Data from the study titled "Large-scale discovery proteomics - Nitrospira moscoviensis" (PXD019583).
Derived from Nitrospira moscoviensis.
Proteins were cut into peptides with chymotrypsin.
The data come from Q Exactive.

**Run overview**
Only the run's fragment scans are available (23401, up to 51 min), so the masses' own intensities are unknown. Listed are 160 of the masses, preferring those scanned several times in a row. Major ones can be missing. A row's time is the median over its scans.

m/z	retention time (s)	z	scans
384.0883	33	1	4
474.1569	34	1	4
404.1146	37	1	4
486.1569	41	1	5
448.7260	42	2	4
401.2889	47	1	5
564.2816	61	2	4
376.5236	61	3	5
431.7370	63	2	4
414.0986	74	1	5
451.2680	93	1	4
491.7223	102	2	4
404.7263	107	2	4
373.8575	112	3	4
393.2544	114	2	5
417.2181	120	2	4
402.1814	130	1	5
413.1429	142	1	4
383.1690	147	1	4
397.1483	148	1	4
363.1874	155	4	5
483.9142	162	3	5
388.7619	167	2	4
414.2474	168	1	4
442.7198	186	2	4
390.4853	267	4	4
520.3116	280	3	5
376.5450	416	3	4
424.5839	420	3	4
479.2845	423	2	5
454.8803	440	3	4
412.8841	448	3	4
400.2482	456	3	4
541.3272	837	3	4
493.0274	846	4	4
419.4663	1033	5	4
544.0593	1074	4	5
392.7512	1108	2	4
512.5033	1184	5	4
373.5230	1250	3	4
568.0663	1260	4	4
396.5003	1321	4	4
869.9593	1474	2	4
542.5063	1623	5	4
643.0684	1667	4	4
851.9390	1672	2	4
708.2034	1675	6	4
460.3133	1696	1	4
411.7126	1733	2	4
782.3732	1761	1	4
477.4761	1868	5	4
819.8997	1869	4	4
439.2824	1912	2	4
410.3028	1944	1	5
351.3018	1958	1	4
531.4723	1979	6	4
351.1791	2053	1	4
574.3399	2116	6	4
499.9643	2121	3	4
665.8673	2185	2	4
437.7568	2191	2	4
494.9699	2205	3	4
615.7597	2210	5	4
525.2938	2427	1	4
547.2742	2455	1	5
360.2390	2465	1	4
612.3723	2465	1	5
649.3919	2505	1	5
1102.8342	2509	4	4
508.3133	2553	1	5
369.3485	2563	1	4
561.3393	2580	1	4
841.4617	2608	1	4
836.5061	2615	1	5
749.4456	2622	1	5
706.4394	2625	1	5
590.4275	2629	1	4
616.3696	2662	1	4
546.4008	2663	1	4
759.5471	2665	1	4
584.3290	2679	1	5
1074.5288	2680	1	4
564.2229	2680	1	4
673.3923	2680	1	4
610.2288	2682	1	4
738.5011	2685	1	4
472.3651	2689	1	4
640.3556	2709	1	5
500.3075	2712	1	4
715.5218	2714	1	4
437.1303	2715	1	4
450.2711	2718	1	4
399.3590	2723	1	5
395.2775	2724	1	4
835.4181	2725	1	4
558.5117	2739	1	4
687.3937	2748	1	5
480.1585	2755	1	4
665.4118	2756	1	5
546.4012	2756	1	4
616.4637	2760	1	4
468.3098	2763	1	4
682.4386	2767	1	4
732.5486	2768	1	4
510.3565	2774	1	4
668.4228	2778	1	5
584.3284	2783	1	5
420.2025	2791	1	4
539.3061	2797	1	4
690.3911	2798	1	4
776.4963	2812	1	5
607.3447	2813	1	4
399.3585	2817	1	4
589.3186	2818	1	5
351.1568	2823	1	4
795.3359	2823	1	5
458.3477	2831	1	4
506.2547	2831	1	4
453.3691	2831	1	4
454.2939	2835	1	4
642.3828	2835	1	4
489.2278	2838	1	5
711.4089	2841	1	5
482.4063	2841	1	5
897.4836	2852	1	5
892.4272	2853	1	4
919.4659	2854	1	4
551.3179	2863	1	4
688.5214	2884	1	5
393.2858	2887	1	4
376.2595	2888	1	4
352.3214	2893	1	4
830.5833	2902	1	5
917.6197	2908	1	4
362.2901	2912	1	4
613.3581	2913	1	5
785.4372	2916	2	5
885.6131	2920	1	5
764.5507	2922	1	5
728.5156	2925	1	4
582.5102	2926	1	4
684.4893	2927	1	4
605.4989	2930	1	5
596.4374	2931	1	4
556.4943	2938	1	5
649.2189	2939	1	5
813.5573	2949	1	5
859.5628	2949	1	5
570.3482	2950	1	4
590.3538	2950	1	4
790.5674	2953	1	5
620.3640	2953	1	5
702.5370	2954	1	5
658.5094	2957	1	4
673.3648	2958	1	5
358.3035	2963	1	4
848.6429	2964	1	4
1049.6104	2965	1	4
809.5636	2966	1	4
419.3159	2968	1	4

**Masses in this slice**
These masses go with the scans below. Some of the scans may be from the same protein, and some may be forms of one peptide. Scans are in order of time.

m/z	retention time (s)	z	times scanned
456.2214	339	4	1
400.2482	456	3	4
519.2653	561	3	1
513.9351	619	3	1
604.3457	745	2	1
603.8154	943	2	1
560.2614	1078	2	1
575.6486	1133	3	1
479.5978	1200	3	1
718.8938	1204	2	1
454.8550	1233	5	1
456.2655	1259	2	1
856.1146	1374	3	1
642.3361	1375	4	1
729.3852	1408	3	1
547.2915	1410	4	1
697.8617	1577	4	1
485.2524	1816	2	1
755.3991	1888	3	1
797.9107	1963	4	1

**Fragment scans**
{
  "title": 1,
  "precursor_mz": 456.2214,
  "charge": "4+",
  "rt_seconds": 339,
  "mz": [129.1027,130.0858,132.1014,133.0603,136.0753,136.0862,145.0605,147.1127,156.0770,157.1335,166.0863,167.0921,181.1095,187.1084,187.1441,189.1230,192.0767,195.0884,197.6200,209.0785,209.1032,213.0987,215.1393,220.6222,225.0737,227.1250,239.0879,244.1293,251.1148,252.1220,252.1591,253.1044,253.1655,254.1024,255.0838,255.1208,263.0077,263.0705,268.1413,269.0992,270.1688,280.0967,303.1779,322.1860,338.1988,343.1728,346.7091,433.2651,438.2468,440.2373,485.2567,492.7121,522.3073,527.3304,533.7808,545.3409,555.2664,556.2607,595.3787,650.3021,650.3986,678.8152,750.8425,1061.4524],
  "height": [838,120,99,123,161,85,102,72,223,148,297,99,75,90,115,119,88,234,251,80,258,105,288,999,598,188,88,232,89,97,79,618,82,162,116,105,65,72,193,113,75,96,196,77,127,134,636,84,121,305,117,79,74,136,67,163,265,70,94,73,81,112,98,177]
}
Interpretation: IAHGSGSADRDTVDARGH (90%)
Labelled peaks:
y4++: 220.62
y4: 440.24
y5: 555.27
y2-H2O: 195.09
y1: 156.08
a2: 157.13
internal ADR: 343.17
y13++: 678.82
y2: 213.10
y15++: 750.84
b3: 322.19
y12++: 650.30
b17+++: 556.26

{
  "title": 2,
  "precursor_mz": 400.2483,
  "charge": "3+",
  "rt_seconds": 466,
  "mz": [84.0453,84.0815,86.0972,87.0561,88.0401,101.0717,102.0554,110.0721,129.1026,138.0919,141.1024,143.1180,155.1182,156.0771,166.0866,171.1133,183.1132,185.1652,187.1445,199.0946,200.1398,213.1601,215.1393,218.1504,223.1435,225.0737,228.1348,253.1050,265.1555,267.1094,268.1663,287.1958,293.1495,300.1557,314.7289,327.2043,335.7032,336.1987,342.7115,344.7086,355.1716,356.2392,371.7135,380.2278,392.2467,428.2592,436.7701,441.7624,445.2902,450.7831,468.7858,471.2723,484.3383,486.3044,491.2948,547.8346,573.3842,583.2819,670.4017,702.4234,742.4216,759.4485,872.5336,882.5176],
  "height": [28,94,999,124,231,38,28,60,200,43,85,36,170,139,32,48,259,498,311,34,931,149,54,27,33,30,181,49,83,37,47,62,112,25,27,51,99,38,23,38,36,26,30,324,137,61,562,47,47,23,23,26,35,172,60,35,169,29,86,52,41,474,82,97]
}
Interpretation: NLVLGEKRAKA (90%)
Labelled peaks:
immonium L/I: 86.10
a2: 200.14
y8++: 436.77
internal LV-CO: 185.17
y7: 759.45
y7++: 380.23
b2: 228.13
y9++: 486.30
y5: 573.38
internal LV: 213.16
a1: 87.06
immonium K-NH3: 84.08
y8: 872.53
y5++: 287.20
y4-NH3: 428.26
b9++: 491.29
y6: 702.42
b3: 327.20
internal LG: 171.11
y4: 445.29
y7-NH3: 742.42
internal LG-CO: 143.12
internal KRAK: 484.34
y7-NH3++: 371.71
immonium E-H2O: 84.05
immonium E: 102.06
y2: 218.15
internal KRA: 356.24
internal LGE: 300.16
y6-H2O++: 342.71

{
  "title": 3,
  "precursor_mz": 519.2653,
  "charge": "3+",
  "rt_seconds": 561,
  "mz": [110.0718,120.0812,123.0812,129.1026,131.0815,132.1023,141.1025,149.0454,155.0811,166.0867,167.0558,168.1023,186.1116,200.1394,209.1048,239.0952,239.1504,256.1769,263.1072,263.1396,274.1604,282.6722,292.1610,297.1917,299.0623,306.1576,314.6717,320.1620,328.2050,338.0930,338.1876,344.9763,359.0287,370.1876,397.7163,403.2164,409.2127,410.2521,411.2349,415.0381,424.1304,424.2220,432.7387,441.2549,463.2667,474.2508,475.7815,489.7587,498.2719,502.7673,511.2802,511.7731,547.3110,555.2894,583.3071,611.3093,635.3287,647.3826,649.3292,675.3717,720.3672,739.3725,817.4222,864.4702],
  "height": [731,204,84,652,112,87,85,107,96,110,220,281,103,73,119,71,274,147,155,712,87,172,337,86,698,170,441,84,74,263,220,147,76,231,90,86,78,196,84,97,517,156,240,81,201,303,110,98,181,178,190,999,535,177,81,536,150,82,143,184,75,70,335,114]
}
Interpretation: RM[+15.9949]VAHQPAKNSGPF (99%)
Labelled peaks:
immonium H: 110.07
y2: 263.14
b5: 611.31
b5-CH4SO: 547.31
y8: 817.42
b4: 474.25
b6++: 370.19
immonium F: 120.08
b4-CH4SO: 410.25
b6-CH4SO: 675.37
internal PAKNS: 498.27
internal PAKNSG: 555.29
b5++: 306.16
y6: 649.33
y1: 166.09
internal PAK: 297.19
b3: 403.22
internal PAKN: 411.23
y3: 320.16
y8++: 409.21
y7: 720.37
b6: 739.37

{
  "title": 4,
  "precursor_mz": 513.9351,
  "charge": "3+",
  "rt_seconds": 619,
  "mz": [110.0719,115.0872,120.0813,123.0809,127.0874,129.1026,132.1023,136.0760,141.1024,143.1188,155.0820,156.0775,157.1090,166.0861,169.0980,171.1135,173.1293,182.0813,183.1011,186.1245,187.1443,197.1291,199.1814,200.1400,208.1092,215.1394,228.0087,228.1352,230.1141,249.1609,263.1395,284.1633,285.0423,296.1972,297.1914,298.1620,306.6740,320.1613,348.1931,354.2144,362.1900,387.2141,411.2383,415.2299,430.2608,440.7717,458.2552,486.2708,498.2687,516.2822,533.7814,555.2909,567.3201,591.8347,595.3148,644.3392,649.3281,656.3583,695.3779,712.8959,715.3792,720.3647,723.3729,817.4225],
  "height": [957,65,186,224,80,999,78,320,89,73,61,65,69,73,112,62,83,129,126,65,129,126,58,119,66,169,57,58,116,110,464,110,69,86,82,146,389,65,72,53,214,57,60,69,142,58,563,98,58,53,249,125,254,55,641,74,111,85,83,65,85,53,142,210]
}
Compared with scan 3, this peptide measures about 15.99 Da lighter. The peaks in common include that scan's y1, y2, y3, y6, y7 and y8. Shifted by that mass, divided by the ion's charge: scan 3's b4 to 458.26, b5 to 595.31, b5++ to 298.16, b6 to 723.37, b6++ to 362.19.
Interpretation: RMVAHQPAKNSGPF (99%)
Labelled peaks:
immonium H: 110.07
b5: 595.31
b4: 458.26
y2: 263.14
a5: 567.32
b6++: 362.19
y8: 817.42
immonium F: 120.08
b5++: 298.16
b6: 723.37
a4: 430.26
internal PAKNSG: 555.29
y6: 649.33
a6: 695.38
internal PAK: 297.19
y1: 166.09
y3: 320.16
internal PAKN: 411.24
internal PAKNS: 498.27
b3: 387.21
y7: 720.36

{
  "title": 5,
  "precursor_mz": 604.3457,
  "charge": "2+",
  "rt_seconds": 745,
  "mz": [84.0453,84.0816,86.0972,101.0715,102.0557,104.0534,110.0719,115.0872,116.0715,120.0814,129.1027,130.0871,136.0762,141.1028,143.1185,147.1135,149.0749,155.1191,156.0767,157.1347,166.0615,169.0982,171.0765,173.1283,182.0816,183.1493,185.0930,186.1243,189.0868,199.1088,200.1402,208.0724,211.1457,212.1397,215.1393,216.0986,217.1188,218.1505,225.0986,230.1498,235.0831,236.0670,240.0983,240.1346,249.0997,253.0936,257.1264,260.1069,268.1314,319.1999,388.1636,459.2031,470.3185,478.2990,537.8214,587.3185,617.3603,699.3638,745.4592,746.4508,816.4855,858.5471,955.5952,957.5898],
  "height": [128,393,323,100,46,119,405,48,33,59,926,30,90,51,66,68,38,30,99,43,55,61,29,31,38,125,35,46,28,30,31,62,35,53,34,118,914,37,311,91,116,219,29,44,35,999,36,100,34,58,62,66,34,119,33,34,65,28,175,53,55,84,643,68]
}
Interpretation: DHPLKERVTL (90%)
Labelled peaks:
b2: 253.09
y8: 955.60
immonium H: 110.07
immonium K-NH3: 84.08
immonium L/I: 86.10
a2: 225.10
y6: 745.46
immonium E-H2O: 84.05
y8++: 478.30
b2-H2O: 235.08
y7: 858.55
y5: 617.36
immonium E: 102.06
y2-H2O: 215.14
y9-H2O++: 537.82

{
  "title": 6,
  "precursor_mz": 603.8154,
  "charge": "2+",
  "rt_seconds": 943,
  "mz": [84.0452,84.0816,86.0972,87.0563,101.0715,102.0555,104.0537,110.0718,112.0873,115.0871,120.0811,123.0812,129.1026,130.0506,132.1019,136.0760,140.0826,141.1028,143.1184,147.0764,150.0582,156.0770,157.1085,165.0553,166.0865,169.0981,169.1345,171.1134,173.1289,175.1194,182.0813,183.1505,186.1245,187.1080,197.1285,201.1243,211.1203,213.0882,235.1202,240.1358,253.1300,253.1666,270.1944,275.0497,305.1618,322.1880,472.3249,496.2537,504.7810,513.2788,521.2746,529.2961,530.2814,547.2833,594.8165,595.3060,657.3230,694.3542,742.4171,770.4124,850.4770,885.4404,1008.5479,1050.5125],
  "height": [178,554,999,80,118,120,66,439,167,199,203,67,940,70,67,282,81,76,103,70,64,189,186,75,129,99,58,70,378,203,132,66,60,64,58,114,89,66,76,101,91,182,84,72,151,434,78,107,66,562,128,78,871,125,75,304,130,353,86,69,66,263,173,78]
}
Interpretation: RAVADGSLDRF (99%)
Labelled peaks:
immonium L/I: 86.10
b5: 513.28
y2: 322.19
y6: 694.35
prec-NH3++: 595.31
b9: 885.44
immonium F: 120.08
immonium R-NH3: 112.09
y2-NH3: 305.16
b7: 657.32
y1: 166.09
b10++: 521.27
b5-NH3: 496.25
b2-NH3: 211.12
a8: 742.42
y10: 1050.51
prec-H2O++: 594.82
b8: 770.41

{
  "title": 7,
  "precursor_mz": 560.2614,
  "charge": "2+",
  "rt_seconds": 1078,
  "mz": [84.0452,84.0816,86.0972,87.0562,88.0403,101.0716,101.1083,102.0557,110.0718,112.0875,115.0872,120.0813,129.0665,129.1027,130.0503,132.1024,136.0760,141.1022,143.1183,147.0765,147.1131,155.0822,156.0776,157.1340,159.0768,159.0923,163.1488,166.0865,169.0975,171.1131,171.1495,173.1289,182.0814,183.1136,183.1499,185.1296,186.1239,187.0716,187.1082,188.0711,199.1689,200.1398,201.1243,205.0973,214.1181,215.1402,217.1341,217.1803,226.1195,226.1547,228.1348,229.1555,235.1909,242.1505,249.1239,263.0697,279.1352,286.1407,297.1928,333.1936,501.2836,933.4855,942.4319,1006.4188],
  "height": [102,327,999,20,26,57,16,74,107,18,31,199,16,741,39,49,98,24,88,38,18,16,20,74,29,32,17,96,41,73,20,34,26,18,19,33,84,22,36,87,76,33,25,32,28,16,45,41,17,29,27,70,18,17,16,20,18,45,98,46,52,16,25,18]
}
Interpretation: LGDADM[+15.9949]PAKW (90%)
Labelled peaks:
immonium L/I: 86.10
immonium K-NH3: 84.08
internal PAK: 297.19
a2: 143.12
b2: 171.11
y4: 501.28
y2: 333.19
b3: 286.14
immonium W: 159.09
y1: 205.10
immonium D: 88.04
y9-CH4SO: 942.43
immonium K: 101.11

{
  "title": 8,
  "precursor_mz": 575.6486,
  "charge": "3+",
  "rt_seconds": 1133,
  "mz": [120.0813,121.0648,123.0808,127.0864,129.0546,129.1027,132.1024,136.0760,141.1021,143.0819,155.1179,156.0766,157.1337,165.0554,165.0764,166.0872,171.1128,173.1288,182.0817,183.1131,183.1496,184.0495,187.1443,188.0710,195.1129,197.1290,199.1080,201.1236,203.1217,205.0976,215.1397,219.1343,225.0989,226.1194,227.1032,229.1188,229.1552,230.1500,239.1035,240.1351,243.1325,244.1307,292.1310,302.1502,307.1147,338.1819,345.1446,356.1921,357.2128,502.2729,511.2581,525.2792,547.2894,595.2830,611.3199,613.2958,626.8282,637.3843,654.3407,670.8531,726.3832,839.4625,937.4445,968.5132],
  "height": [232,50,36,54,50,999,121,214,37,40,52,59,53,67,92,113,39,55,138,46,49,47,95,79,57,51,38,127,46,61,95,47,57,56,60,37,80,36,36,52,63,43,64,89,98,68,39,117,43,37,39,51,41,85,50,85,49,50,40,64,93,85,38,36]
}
Interpretation: KDIGNTKELIEQHSL (99%)
Labelled peaks:
y2-H2O: 201.12
y1: 132.10
y3: 356.19
y6: 726.38
y5-H2O: 595.28
y7: 839.46
y5: 613.30
y3-H2O: 338.18
b2-NH3: 227.10
b2-H2O: 226.12
b6-H2O: 611.32
y2: 219.13
b2: 244.13
b3: 357.21
b5-NH3: 511.26
b4-NH3++: 199.11
y8: 968.51

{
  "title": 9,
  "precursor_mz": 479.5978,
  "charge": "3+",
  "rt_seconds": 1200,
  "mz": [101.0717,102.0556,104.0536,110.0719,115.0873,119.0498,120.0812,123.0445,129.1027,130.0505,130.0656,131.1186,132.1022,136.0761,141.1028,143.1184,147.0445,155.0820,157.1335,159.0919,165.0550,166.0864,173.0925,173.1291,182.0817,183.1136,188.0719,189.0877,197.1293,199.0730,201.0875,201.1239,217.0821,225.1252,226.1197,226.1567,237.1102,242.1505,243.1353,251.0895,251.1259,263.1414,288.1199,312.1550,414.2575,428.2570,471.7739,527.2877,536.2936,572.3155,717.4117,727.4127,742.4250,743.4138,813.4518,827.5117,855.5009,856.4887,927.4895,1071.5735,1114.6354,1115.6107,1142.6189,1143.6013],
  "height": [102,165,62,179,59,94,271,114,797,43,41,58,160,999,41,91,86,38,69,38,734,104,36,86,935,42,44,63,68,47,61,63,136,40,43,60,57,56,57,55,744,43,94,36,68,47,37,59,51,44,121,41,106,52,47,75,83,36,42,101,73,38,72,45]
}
Interpretation: SKERIQISEALY (98%)
Labelled peaks:
immonium Y: 136.08
y1: 182.08
immonium E: 102.06
b6: 742.43
immonium Q: 101.07
b9: 1071.57
internal SEA: 288.12
b7: 855.50
a7: 827.51
b10: 1142.62
b9-H2O++: 527.29
b9++: 536.29
b7++: 428.26
b8++: 471.77
b3++: 173.09

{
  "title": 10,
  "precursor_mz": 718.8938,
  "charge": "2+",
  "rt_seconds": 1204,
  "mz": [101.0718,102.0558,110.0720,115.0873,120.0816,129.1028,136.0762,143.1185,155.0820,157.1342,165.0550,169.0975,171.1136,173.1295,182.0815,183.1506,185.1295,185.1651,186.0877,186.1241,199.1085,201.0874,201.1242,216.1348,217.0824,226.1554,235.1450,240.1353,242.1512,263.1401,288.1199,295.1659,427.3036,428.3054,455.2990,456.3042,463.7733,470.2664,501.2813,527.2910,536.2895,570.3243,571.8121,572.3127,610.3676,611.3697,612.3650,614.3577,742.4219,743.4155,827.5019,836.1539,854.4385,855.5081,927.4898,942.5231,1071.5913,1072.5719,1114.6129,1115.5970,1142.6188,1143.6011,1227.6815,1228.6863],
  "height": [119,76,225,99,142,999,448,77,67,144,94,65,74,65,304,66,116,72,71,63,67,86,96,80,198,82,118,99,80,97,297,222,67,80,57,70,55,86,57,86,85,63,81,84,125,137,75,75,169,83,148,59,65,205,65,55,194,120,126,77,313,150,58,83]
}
Same neutral mass as scan 9, at another charge and at about the same time. Recurring here: scan 9's b6, b7, b9, b9++, b10 and y1.
Interpretation: SKERIQISEALY (99%)
Labelled peaks:
immonium Y: 136.08
b10: 1142.62
y1: 182.08
internal SEA: 288.12
y2: 295.17
b7: 855.51
b9: 1071.59
b6: 742.42
immonium Q: 101.07
b9-H2O++: 527.29
b9++: 536.29
b10++ isotope: 572.31
b10++: 571.81
b2: 216.13
immonium E: 102.06
b5: 614.36
b2-NH3: 199.11
b4: 501.28

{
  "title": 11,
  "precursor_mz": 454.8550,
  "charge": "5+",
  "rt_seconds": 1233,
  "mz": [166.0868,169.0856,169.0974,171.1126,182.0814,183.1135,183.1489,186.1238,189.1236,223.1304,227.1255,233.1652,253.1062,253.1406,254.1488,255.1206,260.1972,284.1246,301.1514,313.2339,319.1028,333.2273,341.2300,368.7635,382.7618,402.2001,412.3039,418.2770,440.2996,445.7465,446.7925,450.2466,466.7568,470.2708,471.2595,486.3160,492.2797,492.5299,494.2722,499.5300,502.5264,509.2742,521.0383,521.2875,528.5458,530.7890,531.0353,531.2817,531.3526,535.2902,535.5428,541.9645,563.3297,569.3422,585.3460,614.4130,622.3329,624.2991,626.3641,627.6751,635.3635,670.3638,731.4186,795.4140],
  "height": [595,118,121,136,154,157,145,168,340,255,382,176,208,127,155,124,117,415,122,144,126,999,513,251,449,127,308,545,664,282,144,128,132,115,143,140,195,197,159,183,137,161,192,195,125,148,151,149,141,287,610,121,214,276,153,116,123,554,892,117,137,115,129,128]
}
Interpretation: unassigned

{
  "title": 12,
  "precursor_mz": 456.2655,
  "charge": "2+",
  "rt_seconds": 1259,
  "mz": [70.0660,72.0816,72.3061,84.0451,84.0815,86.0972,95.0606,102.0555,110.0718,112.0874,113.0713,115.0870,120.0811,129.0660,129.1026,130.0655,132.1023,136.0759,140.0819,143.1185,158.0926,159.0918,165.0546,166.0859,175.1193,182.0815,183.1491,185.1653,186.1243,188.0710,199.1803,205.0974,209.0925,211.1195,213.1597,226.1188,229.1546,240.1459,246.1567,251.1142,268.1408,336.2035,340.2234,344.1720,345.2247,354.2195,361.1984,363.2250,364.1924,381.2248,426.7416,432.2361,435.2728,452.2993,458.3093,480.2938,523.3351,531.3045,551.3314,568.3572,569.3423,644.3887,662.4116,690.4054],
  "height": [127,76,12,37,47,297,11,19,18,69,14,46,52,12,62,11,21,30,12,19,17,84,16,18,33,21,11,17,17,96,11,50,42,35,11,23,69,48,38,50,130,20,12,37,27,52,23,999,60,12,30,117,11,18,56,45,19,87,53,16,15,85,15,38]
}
Interpretation: [-17.0265]-QRLVARW (99%)
Labelled peaks:
immonium L/I: 86.10
b2: 268.14
y3: 432.24
y4: 531.30
y5: 644.39
immonium W: 159.09
immonium V: 72.08
immonium R-NH3: 112.09
b5: 551.33
b6++: 354.22
b2-NH3: 251.11
y1: 205.10
a2: 240.15
b4: 480.29
b6-NH3: 690.41
a1: 84.05
y2-NH3: 344.17
y2: 361.20
a5: 523.34
a4: 452.30
b3: 381.22

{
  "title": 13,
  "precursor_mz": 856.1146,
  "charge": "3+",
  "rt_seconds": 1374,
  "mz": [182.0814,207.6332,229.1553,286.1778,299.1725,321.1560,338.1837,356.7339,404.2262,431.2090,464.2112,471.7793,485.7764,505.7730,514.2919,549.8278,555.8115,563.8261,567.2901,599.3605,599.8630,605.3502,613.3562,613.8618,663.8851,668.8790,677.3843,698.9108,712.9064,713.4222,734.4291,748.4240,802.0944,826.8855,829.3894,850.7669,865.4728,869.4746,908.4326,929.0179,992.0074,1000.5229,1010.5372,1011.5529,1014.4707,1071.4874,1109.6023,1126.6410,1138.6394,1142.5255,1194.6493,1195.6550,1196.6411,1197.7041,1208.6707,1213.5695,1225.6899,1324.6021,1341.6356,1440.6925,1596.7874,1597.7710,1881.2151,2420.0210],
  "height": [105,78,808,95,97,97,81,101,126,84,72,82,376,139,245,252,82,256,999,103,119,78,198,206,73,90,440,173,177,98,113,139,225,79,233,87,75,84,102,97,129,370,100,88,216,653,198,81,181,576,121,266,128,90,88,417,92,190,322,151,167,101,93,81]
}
Interpretation: RTRQVVTEGVVQAAGGQFDTQRY (99%)
Labelled peaks:
y4: 567.29
y9: 1071.49
y10: 1142.53
b12++: 677.38
y11: 1213.57
b8++: 485.78
b19++: 1000.52
y12: 1341.64
b10++: 563.83
b9++: 514.29
y6: 829.39
y8: 1014.47
b11++ isotope: 613.86
b10-NH3: 1109.60
b11++: 613.36
y12-NH3: 1324.60
b13++: 712.91
y15: 1596.79
y13: 1440.69
b14++: 748.42
b9-NH3++: 505.77
b19-NH3++: 992.01
y1: 182.08
b9-NH3: 1010.54
internal VQA: 299.17
y2-NH3: 321.16
b11: 1225.69
a11: 1197.70
b12-NH3++: 668.88
b11-NH3: 1208.67
b17++: 869.47
y2: 338.18
b10: 1126.64
b3++: 207.63

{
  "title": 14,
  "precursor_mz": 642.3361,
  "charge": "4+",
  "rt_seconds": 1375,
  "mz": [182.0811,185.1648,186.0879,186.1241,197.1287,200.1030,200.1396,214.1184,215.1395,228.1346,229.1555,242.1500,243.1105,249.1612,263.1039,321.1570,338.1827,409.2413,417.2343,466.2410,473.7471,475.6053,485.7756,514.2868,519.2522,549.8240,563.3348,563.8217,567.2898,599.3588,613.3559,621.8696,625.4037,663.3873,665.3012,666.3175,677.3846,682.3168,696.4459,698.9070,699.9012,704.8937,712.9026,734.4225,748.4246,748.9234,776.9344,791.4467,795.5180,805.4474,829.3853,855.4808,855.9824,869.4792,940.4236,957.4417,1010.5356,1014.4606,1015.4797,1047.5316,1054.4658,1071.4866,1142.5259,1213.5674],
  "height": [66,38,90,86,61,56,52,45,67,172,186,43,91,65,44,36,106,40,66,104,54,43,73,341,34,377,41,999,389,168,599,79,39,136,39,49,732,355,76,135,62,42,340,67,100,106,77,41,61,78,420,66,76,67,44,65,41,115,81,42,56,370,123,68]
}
Same neutral mass as scan 13, at another charge and at about the same time. The peaks in common include that scan's y1, y2, y4, y6, y8, y9, y10 and y11.
Interpretation: RTRQVVTEGVVQAAGGQFDTQRY (99%)
Labelled peaks:
b10++: 563.82
b12++: 677.38
b11++: 613.36
y6: 829.39
y4: 567.29
y9: 1071.49
y5: 682.32
b9++: 514.29
b13++: 712.90
internal QV: 228.13
y10: 1142.53
y8: 1014.46
y2: 338.18
b14++ isotope: 748.92
y3: 466.24
b14++: 748.42
internal GGQ: 243.11
internal GQ: 186.09
b16++: 805.45
b15++: 776.93
b8++: 485.78
y11: 1213.57
b17++: 869.48
y1: 182.08
y7: 957.44
y9-NH3: 1054.47
internal QA: 200.10
internal QV-CO: 200.14
internal FD: 263.10
y7-NH3: 940.42
b13+++: 475.61
b9-NH3: 1010.54
b11+++: 409.24
y2-NH3: 321.16

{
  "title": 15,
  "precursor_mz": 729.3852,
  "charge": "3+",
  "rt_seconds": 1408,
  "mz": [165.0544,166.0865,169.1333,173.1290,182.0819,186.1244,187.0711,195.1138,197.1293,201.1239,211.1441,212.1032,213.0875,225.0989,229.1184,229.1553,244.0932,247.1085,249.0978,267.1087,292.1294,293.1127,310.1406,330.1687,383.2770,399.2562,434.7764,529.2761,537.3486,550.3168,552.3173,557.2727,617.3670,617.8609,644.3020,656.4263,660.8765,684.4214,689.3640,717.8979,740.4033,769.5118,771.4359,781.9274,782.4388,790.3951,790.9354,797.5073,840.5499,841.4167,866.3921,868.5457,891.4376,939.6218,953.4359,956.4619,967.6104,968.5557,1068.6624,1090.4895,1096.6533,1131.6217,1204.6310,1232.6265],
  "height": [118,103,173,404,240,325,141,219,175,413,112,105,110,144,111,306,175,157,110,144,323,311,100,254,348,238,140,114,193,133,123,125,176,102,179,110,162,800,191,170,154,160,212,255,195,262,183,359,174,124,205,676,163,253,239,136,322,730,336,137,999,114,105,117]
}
Interpretation: RLIPGFIAVEHSGGAGKADQY (99%)
Labelled peaks:
b10: 1096.65
b6: 684.42
b8: 868.55
internal VE-CO: 201.12
b7: 797.51
b3: 383.28
a10: 1068.66
internal GK: 186.12
y2-H2O: 292.13
b9: 967.61
y2-NH3: 293.11
b16++: 781.93
a9: 939.62
y1: 182.08
y10: 953.44
b7++: 399.26
b5: 537.35
internal DQ: 244.09
a8: 840.55
b14++: 717.90
b12++: 660.88
a7: 769.51
internal EH: 267.11
internal HS: 225.10
internal AD: 187.07
b8++: 434.78
y11: 1090.49
internal IP: 211.14
internal VE: 229.12
internal EH-H2O: 249.10
a6: 656.43
y2: 310.14

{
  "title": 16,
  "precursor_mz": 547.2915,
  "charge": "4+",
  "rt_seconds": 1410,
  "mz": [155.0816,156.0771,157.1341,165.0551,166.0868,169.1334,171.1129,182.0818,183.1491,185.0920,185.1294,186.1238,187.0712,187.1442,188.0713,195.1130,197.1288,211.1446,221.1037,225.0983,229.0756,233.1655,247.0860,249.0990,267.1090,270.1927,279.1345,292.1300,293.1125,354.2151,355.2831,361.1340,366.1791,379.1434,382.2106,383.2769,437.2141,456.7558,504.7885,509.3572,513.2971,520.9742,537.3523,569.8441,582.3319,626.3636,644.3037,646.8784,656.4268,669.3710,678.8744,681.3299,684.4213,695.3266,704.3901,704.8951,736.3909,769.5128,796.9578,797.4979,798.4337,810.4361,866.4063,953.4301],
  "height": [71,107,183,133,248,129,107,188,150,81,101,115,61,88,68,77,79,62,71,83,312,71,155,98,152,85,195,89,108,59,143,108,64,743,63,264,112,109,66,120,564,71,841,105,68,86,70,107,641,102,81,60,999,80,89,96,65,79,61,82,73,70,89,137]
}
The same neutral mass as scan 15, at another charge and at about the same time. The peaks in common include scan 15's b3, b5, b6, b7, y1 and y10.
Interpretation: RLIPGFIAVEHSGGAGKADQY (90%)
Labelled peaks:
b6: 684.42
b5: 537.35
a6: 656.43
b3: 383.28
y1: 182.08
a3: 355.28
y10: 953.43
a5: 509.36
internal AVEH: 437.21
y2-NH3: 293.11
y2-H2O: 292.13
y9: 866.41
b2: 270.19
b7: 797.50
y14++: 695.33
a7: 769.51
internal VEH: 366.18
y6: 681.33

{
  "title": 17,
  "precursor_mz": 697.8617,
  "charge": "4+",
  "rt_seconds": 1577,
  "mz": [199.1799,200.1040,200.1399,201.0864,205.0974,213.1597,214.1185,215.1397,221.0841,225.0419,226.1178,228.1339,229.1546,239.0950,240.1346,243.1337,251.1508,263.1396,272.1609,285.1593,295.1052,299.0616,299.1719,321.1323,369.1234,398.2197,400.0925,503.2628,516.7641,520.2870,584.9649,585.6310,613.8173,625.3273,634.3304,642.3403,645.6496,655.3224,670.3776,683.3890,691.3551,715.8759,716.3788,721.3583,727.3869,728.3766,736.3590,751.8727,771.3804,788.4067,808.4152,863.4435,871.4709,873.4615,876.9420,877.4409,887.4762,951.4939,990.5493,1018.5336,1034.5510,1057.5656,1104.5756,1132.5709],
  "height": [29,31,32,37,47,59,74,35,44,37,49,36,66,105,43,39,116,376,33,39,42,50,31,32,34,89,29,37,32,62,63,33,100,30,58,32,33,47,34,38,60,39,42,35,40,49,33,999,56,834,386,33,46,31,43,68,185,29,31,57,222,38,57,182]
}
Interpretation: FESRLRNEAAGVGDIHFVPGNPRTF isolated at M+2 (90%)
Labelled peaks:
b14++: 751.87
y7: 788.41
b15++: 808.42
y9: 1034.55
y8: 887.48
internal IH: 251.15
internal IHF: 398.22
internal GVG: 214.12
b16++ isotope: 877.44
b16+++: 584.96
y4: 520.29
y6: 691.36
y5: 634.33
y7-NH3: 771.38
b16++: 876.94
internal EA: 201.09
y4-NH3: 503.26
internal AGV: 228.13
y17+++: 585.63
b8++: 516.76
internal AAGV: 299.17
internal AAG: 200.10

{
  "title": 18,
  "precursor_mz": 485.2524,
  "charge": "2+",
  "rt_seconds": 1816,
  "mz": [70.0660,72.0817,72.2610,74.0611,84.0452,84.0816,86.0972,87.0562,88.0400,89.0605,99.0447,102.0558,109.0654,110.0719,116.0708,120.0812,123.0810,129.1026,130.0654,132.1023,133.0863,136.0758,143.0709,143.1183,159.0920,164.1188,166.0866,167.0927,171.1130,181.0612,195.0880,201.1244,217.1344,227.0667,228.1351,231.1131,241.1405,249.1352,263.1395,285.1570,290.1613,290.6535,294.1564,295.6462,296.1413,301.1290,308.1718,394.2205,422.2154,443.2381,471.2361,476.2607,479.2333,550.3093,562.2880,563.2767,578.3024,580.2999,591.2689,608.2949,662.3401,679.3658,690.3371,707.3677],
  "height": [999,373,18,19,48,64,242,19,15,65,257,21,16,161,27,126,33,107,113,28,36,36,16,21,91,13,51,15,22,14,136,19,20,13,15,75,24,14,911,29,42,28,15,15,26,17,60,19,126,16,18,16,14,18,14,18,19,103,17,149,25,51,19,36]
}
Interpretation: HGLNWVPF (99%)
Labelled peaks:
immonium P: 70.07
y2: 263.14
immonium V: 72.08
immonium L/I: 86.10
immonium H: 110.07
b5: 608.29
b2: 195.09
b4: 422.22
immonium F: 120.08
a5: 580.30
immonium W: 159.09
b3: 308.17
a6: 679.37
y1: 166.09
b3-H2O: 290.16
b6: 707.37
internal GLN: 285.16
b5-NH3++: 296.14
internal GL: 171.11
internal GL-CO: 143.12
a4: 394.22
b6-NH3: 690.34
immonium N: 87.06
internal GLNW: 471.24
internal NW: 301.13
b5-NH3: 591.27
a2: 167.09
internal LN: 228.14
b5-H2O++: 295.65

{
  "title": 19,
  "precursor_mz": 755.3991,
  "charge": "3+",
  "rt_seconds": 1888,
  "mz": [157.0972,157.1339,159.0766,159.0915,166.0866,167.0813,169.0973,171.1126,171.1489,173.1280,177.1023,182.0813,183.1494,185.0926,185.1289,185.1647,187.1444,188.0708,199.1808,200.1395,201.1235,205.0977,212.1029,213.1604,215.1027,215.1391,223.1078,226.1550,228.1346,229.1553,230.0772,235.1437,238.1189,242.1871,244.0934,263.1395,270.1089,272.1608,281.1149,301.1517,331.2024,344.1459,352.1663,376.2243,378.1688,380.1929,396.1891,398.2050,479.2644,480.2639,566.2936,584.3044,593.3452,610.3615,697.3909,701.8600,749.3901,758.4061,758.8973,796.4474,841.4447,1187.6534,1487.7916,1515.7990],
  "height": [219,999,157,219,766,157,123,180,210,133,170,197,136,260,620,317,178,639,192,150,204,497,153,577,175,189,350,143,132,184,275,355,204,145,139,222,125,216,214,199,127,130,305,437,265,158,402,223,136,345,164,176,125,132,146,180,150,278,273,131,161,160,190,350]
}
Interpretation: GGDVGYKQRGDVLGLPSAGTIGF (60%); or other (40%)
Labelled peaks:
y1: 166.09
y2-H2O: 205.10
y2: 223.11
b15: 1515.80
b15++: 758.41
b3: 230.08
b14++: 701.86
b17-H2O++: 841.44
y8: 749.39

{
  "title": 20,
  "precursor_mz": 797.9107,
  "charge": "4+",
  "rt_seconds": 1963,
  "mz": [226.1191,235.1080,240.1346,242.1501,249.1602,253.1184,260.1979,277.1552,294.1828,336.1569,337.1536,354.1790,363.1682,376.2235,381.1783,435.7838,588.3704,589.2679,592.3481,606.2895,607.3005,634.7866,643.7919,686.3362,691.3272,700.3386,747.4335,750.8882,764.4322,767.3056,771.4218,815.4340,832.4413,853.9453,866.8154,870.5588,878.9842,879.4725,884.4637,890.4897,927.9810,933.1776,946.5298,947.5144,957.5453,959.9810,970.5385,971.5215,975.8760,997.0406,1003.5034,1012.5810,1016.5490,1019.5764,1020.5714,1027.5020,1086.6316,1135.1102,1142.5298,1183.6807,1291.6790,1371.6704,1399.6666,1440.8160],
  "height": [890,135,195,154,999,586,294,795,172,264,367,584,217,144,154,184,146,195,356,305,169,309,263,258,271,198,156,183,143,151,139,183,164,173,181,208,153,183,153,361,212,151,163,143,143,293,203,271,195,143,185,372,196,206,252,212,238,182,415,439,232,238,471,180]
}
Interpretation: IYVADDRGHN[+0.9840]GSLPPVPRLPLPSEPQQSF isolated at M+1 (90%)
Labelled peaks:
a2: 249.16
b2: 277.16
y2: 253.12
internal PQQ: 354.18
b13: 1399.67
b10: 1142.53
b12-H2O++: 634.79
y5: 606.29
b13-H2O++: 691.33
b12++: 643.79
a13: 1371.67
b24++: 1291.68
y3-H2O: 363.17
b9: 1027.50
b13++: 700.34
y5-NH3: 589.27
b21++: 1135.11
internal PPV: 294.18
y3: 381.18
b3: 376.22
y2-H2O: 235.11

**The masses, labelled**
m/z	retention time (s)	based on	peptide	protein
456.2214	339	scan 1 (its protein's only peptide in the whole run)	IAHGSGSADRDTVDARGH	Alpha,alpha-trehalose-phosphate synthase (UDP-forming) (A0A0K2GE99) (rests on one peptide)
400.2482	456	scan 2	NLVLGEKRAKA	-
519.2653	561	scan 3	RM[+15.9949]VAHQPAKNSGPF	Rieske iron-sulfur protein (A0A0K2GIW0)
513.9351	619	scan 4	RMVAHQPAKNSGPF	Rieske iron-sulfur protein (A0A0K2GIW0)
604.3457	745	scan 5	DHPLKERVTL	Rieske iron-sulfur protein (A0A0K2GIW0)
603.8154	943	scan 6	RAVADGSLDRF	Putative TonB-dependent receptor (A0A0K2G8T2)
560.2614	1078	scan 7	LGDADM[+15.9949]PAKW	Rieske iron-sulfur protein (A0A0K2GIW0)
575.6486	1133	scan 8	KDIGNTKELIEQHSL	porB
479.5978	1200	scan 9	SKERIQISEALY	porB
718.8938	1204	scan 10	SKERIQISEALY	porB
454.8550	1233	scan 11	unknown	-
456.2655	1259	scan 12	[-17.0265]-QRLVARW	Uncharacterized protein (A0A0K2G984)
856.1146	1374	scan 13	RTRQVVTEGVVQAAGGQFDTQRY	Putative TonB-dependent receptor (A0A0K2G8T2)
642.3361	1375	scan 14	RTRQVVTEGVVQAAGGQFDTQRY	Putative TonB-dependent receptor (A0A0K2G8T2)
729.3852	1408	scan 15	RLIPGFIAVEHSGGAGKADQY	Putative TonB-dependent receptor (A0A0K2G8T2)
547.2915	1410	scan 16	RLIPGFIAVEHSGGAGKADQY	Putative TonB-dependent receptor (A0A0K2G8T2)
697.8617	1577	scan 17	FESRLRNEAAGVGDIHFVPGNPRTF isolated at M+2	Putative TonB-dependent receptor (A0A0K2G8T2)
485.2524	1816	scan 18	HGLNWVPF	Rieske iron-sulfur protein (A0A0K2GIW0)
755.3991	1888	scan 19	GGDVGYKQRGDVLGLPSAGTIGF (uncertain)	Putative TonB-dependent receptor (A0A0K2G8T2), if the peptide is right
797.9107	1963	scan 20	IYVADDRGHN[+0.9840]GSLPPVPRLPLPSEPQQSF isolated at M+1	Rieske iron-sulfur protein (A0A0K2GIW0)

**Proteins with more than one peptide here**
- Scans 3, 4, 5, 7, 18 and 20: 5 peptides of Rieske iron-sulfur protein (NITMOv2_4519, A0A0K2GIW0). These scans cover residues 127-155, 206-219, 276-283, 319-328 and 347-356 of its 360 residues.
- Scans 6, 13, 14, 15, 16 and 17: 4 peptides of Putative TonB-dependent receptor (NITMOv2_0566, A0A0K2G8T2). These scans cover residues 74-94, 164-186, 257-267 and 653-677 of its 685 residues. Scan 19 may belong here too.
- Scans 8, 9 and 10: 2 peptides of Pyruvate:ferredoxin oxidoreductase, beta subunit (porB, A0A0K2G8G1). These scans cover residues 2-13 and 37-51 of its 302 residues.